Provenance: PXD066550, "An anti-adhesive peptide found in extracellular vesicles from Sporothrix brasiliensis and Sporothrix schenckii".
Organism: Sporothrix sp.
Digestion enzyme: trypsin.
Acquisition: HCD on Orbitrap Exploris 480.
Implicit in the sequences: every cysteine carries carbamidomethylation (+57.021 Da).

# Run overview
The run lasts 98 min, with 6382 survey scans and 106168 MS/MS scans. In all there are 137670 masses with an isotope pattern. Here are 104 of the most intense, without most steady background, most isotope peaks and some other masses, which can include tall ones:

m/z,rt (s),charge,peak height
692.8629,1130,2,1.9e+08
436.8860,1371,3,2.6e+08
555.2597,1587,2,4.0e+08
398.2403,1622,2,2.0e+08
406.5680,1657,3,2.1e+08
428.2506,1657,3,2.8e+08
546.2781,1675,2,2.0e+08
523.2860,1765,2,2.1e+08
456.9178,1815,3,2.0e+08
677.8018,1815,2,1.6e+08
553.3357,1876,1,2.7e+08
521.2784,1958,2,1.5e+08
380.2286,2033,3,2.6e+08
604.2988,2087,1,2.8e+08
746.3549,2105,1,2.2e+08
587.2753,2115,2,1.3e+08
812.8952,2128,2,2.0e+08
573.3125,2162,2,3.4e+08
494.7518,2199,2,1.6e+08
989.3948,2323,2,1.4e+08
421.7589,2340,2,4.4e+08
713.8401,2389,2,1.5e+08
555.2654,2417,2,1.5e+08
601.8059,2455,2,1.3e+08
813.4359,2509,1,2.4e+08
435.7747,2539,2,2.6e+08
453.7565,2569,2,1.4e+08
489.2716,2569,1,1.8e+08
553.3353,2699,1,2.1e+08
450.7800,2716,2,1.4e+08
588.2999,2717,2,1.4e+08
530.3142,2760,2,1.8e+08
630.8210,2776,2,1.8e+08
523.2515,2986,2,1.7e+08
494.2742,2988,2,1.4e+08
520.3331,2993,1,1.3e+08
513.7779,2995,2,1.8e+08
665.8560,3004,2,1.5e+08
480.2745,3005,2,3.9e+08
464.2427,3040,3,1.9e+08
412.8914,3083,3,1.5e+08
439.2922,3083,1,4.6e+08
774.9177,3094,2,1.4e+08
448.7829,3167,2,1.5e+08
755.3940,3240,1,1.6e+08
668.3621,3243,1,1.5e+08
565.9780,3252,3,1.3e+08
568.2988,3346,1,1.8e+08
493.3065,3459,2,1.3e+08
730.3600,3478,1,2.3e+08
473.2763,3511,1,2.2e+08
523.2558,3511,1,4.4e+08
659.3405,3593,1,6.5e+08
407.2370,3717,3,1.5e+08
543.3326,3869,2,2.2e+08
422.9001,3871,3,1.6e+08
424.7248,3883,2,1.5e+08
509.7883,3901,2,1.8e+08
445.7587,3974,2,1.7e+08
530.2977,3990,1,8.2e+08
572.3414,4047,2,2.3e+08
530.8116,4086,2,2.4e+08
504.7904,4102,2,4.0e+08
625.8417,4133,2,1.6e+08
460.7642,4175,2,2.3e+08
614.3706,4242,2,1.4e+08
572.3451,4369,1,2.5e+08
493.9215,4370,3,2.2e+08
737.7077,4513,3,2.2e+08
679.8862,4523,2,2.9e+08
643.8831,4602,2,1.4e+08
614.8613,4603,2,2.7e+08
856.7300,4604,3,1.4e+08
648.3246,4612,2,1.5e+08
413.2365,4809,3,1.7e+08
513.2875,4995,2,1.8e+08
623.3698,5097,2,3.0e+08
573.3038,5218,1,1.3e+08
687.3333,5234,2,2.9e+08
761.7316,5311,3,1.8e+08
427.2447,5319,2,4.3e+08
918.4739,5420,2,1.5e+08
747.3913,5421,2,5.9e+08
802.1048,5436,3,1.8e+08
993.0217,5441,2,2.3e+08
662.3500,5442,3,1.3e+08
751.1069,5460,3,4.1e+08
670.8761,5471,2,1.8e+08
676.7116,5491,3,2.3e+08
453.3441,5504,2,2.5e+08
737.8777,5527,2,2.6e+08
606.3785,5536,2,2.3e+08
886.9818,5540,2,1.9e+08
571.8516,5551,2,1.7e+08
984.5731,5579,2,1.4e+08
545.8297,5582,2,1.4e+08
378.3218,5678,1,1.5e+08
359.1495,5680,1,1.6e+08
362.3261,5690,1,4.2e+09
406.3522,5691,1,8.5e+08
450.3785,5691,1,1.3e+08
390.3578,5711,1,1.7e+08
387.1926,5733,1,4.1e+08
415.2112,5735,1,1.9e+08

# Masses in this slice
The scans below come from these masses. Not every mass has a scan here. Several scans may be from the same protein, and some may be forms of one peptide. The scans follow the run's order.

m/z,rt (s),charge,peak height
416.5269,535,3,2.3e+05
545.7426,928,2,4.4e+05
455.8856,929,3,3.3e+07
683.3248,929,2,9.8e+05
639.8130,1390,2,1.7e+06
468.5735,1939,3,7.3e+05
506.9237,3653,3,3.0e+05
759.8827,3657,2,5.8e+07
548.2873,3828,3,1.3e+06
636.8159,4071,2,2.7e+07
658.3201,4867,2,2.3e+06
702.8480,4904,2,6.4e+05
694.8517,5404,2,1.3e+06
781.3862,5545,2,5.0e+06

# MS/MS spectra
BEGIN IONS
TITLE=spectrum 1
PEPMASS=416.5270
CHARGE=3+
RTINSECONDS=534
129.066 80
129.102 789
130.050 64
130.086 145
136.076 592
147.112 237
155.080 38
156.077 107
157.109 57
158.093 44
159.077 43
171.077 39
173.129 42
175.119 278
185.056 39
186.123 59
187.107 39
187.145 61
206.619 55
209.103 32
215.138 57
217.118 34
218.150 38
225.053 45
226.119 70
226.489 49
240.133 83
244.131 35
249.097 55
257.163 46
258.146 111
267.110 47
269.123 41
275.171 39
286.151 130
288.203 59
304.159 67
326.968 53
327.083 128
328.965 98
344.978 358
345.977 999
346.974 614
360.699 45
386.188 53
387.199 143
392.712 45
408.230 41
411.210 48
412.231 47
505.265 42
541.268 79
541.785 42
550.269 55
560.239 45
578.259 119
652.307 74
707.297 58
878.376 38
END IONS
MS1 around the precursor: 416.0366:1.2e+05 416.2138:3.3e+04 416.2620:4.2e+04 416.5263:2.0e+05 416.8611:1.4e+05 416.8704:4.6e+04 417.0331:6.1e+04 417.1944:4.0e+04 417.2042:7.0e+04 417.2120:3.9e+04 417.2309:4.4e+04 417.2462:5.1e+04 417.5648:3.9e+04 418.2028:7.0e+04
First choice: REEYEEHQK - confident
Peak labels: 129.102 y1-H2O | 130.086 y1-NH3 | 136.076 Y immonium | 147.112 y1 | 206.619 y3^2+ | 258.146 y2-NH3 | 269.123 b2-NH3 | 275.171 y2 | 286.151 b2 | 387.199 a3 | 412.231 y3 | 541.268 y4 | 560.239 b4-H2O | 578.259 b4 | 652.307 y5-H2O | 707.297 b5

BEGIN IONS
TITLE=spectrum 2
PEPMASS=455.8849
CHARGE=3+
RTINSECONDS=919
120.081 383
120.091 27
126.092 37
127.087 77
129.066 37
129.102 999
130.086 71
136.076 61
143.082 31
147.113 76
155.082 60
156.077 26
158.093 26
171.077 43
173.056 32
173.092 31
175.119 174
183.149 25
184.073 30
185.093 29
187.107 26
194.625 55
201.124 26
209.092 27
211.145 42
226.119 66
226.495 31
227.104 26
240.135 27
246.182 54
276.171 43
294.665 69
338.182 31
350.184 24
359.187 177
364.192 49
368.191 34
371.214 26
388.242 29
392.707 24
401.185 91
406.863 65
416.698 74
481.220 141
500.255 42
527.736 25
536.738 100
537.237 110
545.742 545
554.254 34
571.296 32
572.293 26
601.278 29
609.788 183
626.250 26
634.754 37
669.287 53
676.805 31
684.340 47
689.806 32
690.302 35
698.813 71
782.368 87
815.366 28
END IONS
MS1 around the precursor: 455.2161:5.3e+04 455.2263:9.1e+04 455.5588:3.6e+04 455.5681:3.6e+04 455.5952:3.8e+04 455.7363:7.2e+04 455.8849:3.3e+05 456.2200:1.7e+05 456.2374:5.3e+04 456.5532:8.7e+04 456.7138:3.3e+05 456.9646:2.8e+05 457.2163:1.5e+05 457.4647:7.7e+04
First choice: FKEEDEAEGRR - confident
Peak labels: 120.081 F immonium | 158.093 y1-NH3 | 175.119 y1 | 194.625 y3^2+ | 276.171 b2 | 294.665 y5^2+ | 350.184 y6-H2O^2+ | 359.187 y6^2+ | 371.214 y3-NH3 | 388.242 y3 | 406.863 y10^3+ | 416.698 y7^2+ | 481.220 y8^2+ | 500.255 y4-NH3 | 536.738 y9-H2O^2+ | 537.237 y9-H2O^2+ iso1 | 545.742 y9^2+ | 571.296 y5-NH3 | 601.278 y10-NH3^2+ | 609.788 y10^2+ | 815.366 y7-NH3

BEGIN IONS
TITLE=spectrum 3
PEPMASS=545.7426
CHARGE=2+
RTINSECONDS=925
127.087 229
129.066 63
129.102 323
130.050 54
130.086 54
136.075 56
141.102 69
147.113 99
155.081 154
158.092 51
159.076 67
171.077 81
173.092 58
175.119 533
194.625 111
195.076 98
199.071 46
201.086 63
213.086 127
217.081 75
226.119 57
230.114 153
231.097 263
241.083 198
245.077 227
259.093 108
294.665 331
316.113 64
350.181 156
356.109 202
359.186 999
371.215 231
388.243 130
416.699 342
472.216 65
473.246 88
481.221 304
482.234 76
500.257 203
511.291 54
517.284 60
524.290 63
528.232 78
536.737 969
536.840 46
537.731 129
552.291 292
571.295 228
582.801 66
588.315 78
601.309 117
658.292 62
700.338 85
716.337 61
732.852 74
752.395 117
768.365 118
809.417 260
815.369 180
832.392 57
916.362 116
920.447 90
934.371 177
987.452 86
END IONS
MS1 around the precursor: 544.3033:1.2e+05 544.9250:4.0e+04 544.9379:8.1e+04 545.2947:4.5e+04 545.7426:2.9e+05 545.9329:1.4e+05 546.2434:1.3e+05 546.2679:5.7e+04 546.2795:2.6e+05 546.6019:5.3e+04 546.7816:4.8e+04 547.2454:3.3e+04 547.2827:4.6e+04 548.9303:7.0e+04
Against scan 2, the neutral mass is about 275.16 Da lighter. Shared peaks include scan 2's y1, y3, y5^2+, y6^2+, y7^2+ and y8^2+.
First choice: EEDEAEGRR - confident
Peak labels: 158.092 y1-NH3 | 173.092 int(EA-CO) | 175.119 y1 | 201.086 int(EA) | 217.081 int(ED-CO) | 231.097 a2 | 241.083 b2-H2O | 245.077 int(ED) | 259.093 b2 | 294.665 y5^2+ | 316.113 int(DEA) | 350.181 y6-H2O^2+ | 356.109 b3-H2O | 359.186 y6^2+ | 371.215 y3-NH3 | 388.243 y3 | 416.699 y7^2+ | 472.216 y8-H2O^2+ | 481.221 y8^2+ | 500.257 y4-NH3 | 517.284 y4 | 536.737 p-H2O^2+ | 571.295 y5-NH3 | 588.315 y5 | 700.338 y6-NH3 | 815.369 y7-NH3 | 832.392 y7 | 916.362 b8

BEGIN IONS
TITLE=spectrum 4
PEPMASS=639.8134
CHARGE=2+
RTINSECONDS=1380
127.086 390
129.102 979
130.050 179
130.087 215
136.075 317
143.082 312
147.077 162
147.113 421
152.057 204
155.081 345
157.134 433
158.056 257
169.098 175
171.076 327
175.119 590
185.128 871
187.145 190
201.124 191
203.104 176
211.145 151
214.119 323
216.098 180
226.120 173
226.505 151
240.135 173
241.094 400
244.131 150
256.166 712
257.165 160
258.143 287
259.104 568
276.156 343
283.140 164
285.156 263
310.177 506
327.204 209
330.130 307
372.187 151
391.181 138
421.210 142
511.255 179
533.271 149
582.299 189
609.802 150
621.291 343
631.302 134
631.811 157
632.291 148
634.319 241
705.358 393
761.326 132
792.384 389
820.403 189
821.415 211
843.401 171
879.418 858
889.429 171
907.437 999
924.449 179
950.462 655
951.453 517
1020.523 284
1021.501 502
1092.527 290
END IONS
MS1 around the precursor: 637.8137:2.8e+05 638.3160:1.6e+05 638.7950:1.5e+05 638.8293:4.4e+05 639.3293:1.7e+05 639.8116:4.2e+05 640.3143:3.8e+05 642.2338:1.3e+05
First choice: (+43.01)-NTLSDSKVDEK - fairly confident
Peak labels: 129.102 y1-H2O | 130.087 y1-NH3 | 147.113 y1 | 158.056 b1 | 241.094 b2-H2O | 258.143 y2-H2O | 259.104 b2 | 276.156 y2 | 372.187 b3 | 391.181 y3 | 631.302 p-NH3^2+ | 820.403 y7 | 889.429 y8-H2O | 907.437 y8 | 1020.523 y9

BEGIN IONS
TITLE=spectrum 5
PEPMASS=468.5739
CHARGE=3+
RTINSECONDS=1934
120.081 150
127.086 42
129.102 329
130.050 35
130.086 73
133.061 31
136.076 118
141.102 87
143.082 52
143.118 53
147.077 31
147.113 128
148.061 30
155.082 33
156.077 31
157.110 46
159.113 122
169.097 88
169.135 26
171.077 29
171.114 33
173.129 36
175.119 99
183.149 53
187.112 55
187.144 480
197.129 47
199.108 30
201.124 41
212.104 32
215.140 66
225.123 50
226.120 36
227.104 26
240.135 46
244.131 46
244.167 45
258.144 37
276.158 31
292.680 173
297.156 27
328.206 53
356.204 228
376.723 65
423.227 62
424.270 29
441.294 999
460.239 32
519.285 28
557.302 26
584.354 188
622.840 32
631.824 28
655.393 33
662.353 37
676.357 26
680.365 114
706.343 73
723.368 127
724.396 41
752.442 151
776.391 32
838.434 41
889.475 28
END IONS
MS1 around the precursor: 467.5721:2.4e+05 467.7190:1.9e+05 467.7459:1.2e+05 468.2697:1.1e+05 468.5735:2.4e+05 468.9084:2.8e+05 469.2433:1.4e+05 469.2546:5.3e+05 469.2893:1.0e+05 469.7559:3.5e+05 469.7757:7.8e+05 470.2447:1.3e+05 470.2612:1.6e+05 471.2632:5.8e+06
First choice: (+43.01)-VDEKLDAADKEK - tentative
Peak labels: 129.102 y1-H2O | 130.086 y1-NH3 | 143.082 b1 | 147.113 y1 | 258.144 y2-H2O | 276.158 y2 | 519.285 y4 | 776.391 y7 | 889.475 y8

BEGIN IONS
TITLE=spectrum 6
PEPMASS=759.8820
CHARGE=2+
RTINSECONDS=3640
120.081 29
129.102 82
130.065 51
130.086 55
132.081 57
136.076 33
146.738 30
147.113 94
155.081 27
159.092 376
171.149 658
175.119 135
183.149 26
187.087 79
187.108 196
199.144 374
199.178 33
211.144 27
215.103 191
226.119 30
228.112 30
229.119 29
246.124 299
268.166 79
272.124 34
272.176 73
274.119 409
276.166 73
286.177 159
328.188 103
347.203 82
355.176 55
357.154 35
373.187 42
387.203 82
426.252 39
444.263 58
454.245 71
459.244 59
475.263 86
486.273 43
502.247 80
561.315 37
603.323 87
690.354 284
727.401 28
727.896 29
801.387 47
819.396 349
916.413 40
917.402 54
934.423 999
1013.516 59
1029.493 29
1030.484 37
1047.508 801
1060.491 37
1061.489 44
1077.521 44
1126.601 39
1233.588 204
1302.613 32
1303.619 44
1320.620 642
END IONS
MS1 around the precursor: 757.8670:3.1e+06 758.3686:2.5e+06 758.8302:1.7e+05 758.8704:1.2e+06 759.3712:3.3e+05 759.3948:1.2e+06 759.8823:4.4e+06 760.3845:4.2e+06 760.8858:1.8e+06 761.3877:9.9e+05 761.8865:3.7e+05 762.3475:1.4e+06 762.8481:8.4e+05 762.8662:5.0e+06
First choice: VVSWLDESQQATR - confident
Peak labels: 159.092 W immonium | 171.149 a2 | 175.119 y1 | 187.108 int(VS) | 199.144 b2 | 229.119 int(LD) | 246.124 int(SW-CO) | 268.166 b3-H2O | 274.119 int(SW) | 276.166 y2 | 286.177 b3 | 347.203 y3 | 355.176 int(VSW-H2O) | 373.187 int(VSW) | 387.203 int(SWL) | 454.245 b4-H2O | 475.263 y4 | 486.273 int(VSWL) | 603.323 y5 | 690.354 y6 | 801.387 y7-H2O | 819.396 y7 | 916.413 y8-H2O | 917.402 y8-NH3 | 934.423 y8 | 1029.493 y9-H2O | 1030.484 y9-NH3 | 1047.508 y9 | 1233.588 y10 | 1302.613 y11-H2O | 1303.619 y11-H2O iso1 | 1320.620 y11

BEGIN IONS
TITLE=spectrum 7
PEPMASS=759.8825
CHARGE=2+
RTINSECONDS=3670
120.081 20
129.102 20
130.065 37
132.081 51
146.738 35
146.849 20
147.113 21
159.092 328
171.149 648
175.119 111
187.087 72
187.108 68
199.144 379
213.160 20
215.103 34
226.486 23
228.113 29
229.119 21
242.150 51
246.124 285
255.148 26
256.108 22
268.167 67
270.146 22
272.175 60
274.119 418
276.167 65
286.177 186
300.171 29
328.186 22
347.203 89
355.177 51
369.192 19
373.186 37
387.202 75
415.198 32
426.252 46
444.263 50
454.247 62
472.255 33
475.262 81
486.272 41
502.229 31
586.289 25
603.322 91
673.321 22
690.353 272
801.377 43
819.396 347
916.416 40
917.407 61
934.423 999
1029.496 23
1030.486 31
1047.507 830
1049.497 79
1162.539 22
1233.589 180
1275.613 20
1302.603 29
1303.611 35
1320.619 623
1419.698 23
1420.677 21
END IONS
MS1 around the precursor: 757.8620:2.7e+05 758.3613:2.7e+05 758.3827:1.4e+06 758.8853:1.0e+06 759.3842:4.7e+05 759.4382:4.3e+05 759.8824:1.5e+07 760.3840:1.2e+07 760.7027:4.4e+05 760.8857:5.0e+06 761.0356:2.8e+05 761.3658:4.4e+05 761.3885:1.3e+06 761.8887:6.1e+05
Same precursor as scan 6. The peaks in common include scan 6's y4, y5, y6, y7, y8, y9, y10 and y11.
First choice: VVSWLDESQQATR - confident
Peak labels: 159.092 W immonium | 171.149 a2 | 175.119 y1 | 187.108 int(VS) | 199.144 b2 | 229.119 int(LD) | 246.124 int(SW-CO) | 256.108 int(SW-H2O) | 268.167 b3-H2O | 272.175 int(WL-CO) | 274.119 int(SW) | 276.167 y2 | 286.177 b3 | 300.171 int(WL) | 347.203 y3 | 355.177 int(VSW-H2O) | 369.192 int(SWL-H2O) | 373.186 int(VSW) | 387.202 int(SWL) | 415.198 int(WLD) | 444.263 a4 | 454.247 b4-H2O | 472.255 b4 | 475.262 y4 | 486.272 int(VSWL) | 502.229 int(SWLD) | 586.289 y5-NH3 | 603.322 y5 | 673.321 y6-NH3 | 690.353 y6 | 819.396 y7 | 916.416 y8-H2O | 934.423 y8 | 1029.496 y9-H2O | 1030.486 y9-NH3 | 1047.507 y9 | 1233.589 y10 | 1302.603 y11-H2O | 1303.611 y11-H2O iso1 | 1320.619 y11 | 1419.698 y12

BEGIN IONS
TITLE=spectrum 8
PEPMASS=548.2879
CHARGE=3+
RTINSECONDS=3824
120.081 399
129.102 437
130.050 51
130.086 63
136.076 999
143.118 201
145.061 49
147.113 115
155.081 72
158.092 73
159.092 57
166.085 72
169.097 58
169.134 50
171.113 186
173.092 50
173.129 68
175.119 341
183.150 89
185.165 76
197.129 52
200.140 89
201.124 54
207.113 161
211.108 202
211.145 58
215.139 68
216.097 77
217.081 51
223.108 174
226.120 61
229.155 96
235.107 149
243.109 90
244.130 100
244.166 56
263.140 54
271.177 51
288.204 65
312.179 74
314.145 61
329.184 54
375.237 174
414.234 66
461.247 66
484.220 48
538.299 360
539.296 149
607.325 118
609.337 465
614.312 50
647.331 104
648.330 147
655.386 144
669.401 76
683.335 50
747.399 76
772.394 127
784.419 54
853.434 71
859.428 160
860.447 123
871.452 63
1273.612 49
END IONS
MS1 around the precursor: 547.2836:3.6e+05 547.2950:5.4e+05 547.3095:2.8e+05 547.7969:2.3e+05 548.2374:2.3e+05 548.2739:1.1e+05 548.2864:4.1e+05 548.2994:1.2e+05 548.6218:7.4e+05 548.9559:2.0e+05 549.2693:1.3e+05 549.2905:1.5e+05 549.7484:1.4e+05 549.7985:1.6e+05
First choice: VAAKN(+0.98)GLESYAYSLR - fairly confident
Peak labels: 136.076 Y immonium | 143.118 a2 | 158.092 y1-NH3 | 171.113 b2 | 173.129 int(SL-CO) | 175.119 y1 | 200.140 int(AK) | 201.124 int(SL) | 207.113 int(YA-CO) | 217.081 int(ES) | 235.107 int(YA) | 244.130 int(KN(+0.98)) | 263.140 b6-NH3^2+ | 271.177 y2-NH3 | 288.204 y2 | 375.237 y3 | 414.234 int(KN(+0.98)GL) | 538.299 y4 | 609.337 y5 | 655.386 b7 | 772.394 y6 | 784.419 b8 | 853.434 b9-H2O | 859.428 y7 | 871.452 b9 | 1273.612 y11

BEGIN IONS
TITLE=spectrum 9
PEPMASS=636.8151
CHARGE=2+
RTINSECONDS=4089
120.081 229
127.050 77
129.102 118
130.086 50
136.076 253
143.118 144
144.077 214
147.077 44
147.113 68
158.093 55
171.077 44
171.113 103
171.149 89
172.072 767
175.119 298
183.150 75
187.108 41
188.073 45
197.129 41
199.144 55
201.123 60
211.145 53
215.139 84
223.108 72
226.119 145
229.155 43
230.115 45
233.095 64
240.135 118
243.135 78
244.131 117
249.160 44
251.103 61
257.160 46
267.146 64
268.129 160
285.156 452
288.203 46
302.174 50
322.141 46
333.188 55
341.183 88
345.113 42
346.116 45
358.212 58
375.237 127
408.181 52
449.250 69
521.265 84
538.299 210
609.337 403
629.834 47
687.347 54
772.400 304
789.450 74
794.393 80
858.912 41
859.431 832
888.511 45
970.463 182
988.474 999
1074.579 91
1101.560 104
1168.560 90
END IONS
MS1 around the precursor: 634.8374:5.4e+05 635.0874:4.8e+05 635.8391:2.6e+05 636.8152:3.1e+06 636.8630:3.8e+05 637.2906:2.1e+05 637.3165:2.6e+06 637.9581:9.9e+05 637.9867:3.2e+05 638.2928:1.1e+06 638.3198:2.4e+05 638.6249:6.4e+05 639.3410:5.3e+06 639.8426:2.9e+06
Against scan 8, this peptide measures about 370.23 Da lighter. Shared peaks include that scan's y1, y2, y3, y4, y5, y6 and y7. Shifted by that mass: that scan's b7 to 285.156 (b3 here).
First choice: NGLESYAYSLR - confident
Peak labels: 136.076 Y immonium | 143.118 int(GL-CO) | 144.077 a2 | 158.093 y1-NH3 | 171.113 int(GL) | 172.072 b2 | 175.119 y1 | 201.123 int(SL) | 215.139 int(LE-CO) | 223.108 int(SY-CO) | 243.135 int(LE) | 251.103 int(SY) | 257.160 a3 | 267.146 b3-H2O | 268.129 b3-NH3 | 285.156 b3 | 288.203 y2 | 322.141 int(SYA) | 358.212 y3-NH3 | 375.237 y3 | 538.299 y4 | 609.337 y5 | 772.400 y6 | 859.431 y7 | 970.463 y8-H2O | 988.474 y8 | 1101.560 y9

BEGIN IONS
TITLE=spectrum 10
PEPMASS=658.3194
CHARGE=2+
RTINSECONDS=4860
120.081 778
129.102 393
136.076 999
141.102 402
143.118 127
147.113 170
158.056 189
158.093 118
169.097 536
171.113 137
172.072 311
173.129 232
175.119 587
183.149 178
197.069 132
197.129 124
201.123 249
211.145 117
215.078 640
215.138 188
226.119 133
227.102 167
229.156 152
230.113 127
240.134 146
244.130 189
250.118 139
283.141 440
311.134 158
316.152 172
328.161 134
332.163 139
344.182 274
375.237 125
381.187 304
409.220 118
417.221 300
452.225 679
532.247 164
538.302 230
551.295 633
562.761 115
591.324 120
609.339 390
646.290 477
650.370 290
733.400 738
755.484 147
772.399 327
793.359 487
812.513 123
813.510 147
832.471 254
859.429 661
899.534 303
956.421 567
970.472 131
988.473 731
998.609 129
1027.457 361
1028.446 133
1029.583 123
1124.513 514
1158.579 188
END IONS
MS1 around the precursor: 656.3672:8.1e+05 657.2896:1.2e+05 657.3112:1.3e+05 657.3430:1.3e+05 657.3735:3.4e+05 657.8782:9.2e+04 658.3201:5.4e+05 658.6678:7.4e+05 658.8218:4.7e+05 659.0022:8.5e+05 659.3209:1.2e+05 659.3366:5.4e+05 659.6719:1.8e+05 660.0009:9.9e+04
Compared with scan 9, the neutral mass is about 43.01 Da heavier. Shared peaks include that scan's y1, y3, y4, y5, y6, y7 and y8. Shifted by that mass: that scan's b2 to 215.078, b3 to 328.161.
First choice: (+43.01)-NGLESYAYSLR - fairly confident
Peak labels: 136.076 Y immonium | 158.056 b1 | 158.093 y1-NH3 | 175.119 y1 | 197.069 b2-H2O | 215.078 b2 | 311.134 b3-NH3 | 328.161 b3 | 375.237 y3 | 538.302 y4 | 591.324 y5-H2O | 609.339 y5 | 772.399 y6 | 859.429 y7 | 970.472 y8-H2O | 988.473 y8 | 1158.579 y10

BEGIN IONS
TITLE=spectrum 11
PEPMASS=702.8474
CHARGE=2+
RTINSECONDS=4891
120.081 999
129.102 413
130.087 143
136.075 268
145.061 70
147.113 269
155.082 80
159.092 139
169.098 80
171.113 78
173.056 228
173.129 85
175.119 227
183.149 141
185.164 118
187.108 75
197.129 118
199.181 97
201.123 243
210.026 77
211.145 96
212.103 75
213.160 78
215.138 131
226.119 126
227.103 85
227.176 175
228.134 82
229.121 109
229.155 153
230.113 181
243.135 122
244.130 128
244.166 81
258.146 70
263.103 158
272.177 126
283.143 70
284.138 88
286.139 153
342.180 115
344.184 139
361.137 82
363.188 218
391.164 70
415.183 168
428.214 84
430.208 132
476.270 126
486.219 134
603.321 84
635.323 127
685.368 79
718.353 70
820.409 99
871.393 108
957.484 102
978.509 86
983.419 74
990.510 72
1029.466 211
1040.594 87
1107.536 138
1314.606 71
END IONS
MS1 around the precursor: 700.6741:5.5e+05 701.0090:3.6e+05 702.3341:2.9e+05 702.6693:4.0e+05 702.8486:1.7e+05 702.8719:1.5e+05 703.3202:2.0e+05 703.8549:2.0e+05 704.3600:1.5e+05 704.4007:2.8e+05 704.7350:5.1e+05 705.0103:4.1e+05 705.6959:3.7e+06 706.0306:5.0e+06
First choice: (+43.01)-ELEAVANPIMM(+15.99)K - tentative or (+43.01)-ELEAVANPIM(+15.99)MK - tentative
These differ only in where the modification sits.
Peak labels for the leading candidate: 129.102 y1-H2O | 130.087 y1-NH3 | 145.061 a1 | 147.113 y1 | 173.056 b1 | 258.146 a2 | 286.139 b2 | 415.183 b3 | 486.219 b4 | 635.323 y5 | 685.368 y6-CH4SO | 820.409 y7 | 990.510 y9

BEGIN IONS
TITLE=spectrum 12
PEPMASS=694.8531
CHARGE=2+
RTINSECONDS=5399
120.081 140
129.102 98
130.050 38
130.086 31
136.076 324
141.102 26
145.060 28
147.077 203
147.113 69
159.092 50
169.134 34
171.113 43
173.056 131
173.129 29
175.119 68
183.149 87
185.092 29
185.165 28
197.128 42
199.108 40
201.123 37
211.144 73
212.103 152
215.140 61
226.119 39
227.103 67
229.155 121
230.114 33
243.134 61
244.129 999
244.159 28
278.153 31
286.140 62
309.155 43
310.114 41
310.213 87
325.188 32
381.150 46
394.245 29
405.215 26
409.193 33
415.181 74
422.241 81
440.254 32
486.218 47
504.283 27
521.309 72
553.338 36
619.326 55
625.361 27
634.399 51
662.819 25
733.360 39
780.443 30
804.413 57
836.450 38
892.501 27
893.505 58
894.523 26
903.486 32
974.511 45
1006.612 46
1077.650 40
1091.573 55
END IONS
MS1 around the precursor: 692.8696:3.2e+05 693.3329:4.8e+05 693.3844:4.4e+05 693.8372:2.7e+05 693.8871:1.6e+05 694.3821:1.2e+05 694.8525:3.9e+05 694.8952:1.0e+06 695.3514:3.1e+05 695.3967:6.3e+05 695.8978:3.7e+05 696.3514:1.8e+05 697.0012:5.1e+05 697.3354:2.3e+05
First choice: (+43.01)-ELEAVANPIMMK - fairly confident
Peak labels: 129.102 y1-H2O | 130.086 y1-NH3 | 145.060 a1 | 147.113 y1 | 173.056 b1 | 278.153 y2 | 286.140 b2 | 409.193 y3 | 415.181 b3 | 486.218 b4 | 619.326 y5 | 733.360 y6 | 804.413 y7 | 903.486 y8 | 974.511 y9

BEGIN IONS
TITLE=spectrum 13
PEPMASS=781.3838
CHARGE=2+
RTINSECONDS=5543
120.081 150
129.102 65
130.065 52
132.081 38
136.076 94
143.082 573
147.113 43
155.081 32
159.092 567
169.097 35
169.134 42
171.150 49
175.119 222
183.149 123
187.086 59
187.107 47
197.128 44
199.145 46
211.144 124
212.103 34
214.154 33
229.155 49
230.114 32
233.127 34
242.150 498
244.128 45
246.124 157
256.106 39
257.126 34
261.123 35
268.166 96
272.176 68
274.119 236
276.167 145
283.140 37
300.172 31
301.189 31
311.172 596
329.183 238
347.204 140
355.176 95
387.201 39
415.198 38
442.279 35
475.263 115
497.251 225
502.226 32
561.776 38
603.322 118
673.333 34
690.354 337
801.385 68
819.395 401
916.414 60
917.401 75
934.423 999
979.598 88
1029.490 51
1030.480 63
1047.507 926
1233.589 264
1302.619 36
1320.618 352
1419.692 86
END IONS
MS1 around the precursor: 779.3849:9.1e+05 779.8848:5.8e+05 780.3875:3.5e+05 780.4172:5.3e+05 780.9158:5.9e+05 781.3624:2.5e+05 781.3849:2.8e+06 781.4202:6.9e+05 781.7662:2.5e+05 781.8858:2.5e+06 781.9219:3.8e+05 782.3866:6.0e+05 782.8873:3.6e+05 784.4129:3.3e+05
Compared with scan 7, the neutral mass is about 43.00 Da heavier. Recurring here: scan 7's y5, y6, y7, y8, y9, y10, y11 and y12. Moved by the same mass: scan 7's b2 to 242.150, b3 to 329.183.
First choice: (+43.01)-VVSWLDESQQATR - fairly confident
Peak labels: 143.082 b1 | 159.092 W immonium | 169.097 int(VS-H2O) | 175.119 y1 | 187.107 int(VS) | 214.154 a2 | 242.150 b2 | 246.124 int(SW-CO) | 257.126 int(QQ) | 272.176 int(WL-CO) | 274.119 int(SW) | 276.167 y2 | 300.172 int(WL) | 301.189 a3 | 311.172 b3-H2O | 329.183 b3 | 347.204 y3 | 387.201 int(SWL) | 415.198 int(WLD) | 475.263 y4 | 497.251 b4-H2O | 502.226 int(SWLD) | 603.322 y5 | 673.333 y6-NH3 | 690.354 y6 | 801.385 y7-H2O | 819.395 y7 | 916.414 y8-H2O | 917.401 y8-NH3 | 934.423 y8 | 1029.490 y9-H2O | 1030.480 y9-NH3 | 1047.507 y9 | 1233.589 y10 | 1302.619 y11-H2O | 1320.618 y11 | 1419.692 y12

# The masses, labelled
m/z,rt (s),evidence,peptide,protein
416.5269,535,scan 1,REEYEEHQK,SSA2
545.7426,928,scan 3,EEDEAEGRR,SSA2
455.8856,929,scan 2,FKEEDEAEGRR,SSA2
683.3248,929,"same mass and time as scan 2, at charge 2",FKEEDEAEGRR,SSA2
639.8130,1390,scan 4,(+43.01)-NTLSDSKVDEK,SSA2
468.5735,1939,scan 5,(+43.01)-VDEKLDAADKEK (only a guess),"SSA2, if the peptide is right"
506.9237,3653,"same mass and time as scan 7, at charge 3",VVSWLDESQQATR,SSA2
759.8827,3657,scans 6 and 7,VVSWLDESQQATR,SSA2
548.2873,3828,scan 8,VAAKN(+0.98)GLESYAYSLR,SSA2
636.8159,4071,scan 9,NGLESYAYSLR,SSA2
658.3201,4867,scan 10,(+43.01)-NGLESYAYSLR,SSA2
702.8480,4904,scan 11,(+43.01)-ELEAVANPIMM(+15.99)K (site uncertain),SSA2
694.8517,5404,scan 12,(+43.01)-ELEAVANPIMMK,SSA2
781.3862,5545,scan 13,(+43.01)-VVSWLDESQQATR,SSA2

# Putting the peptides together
- Scans 1, 2, 3, 4, 6, 7, 8, 9, 10, 11, 12 and 13: 8 peptides of Hsp70 chaperone (SSA2, A0ABP0D5A6, Sporothrix epigloea). These scans cover residues 524-560 and 576-608 of its 646 residues. Scan 5 may belong here too.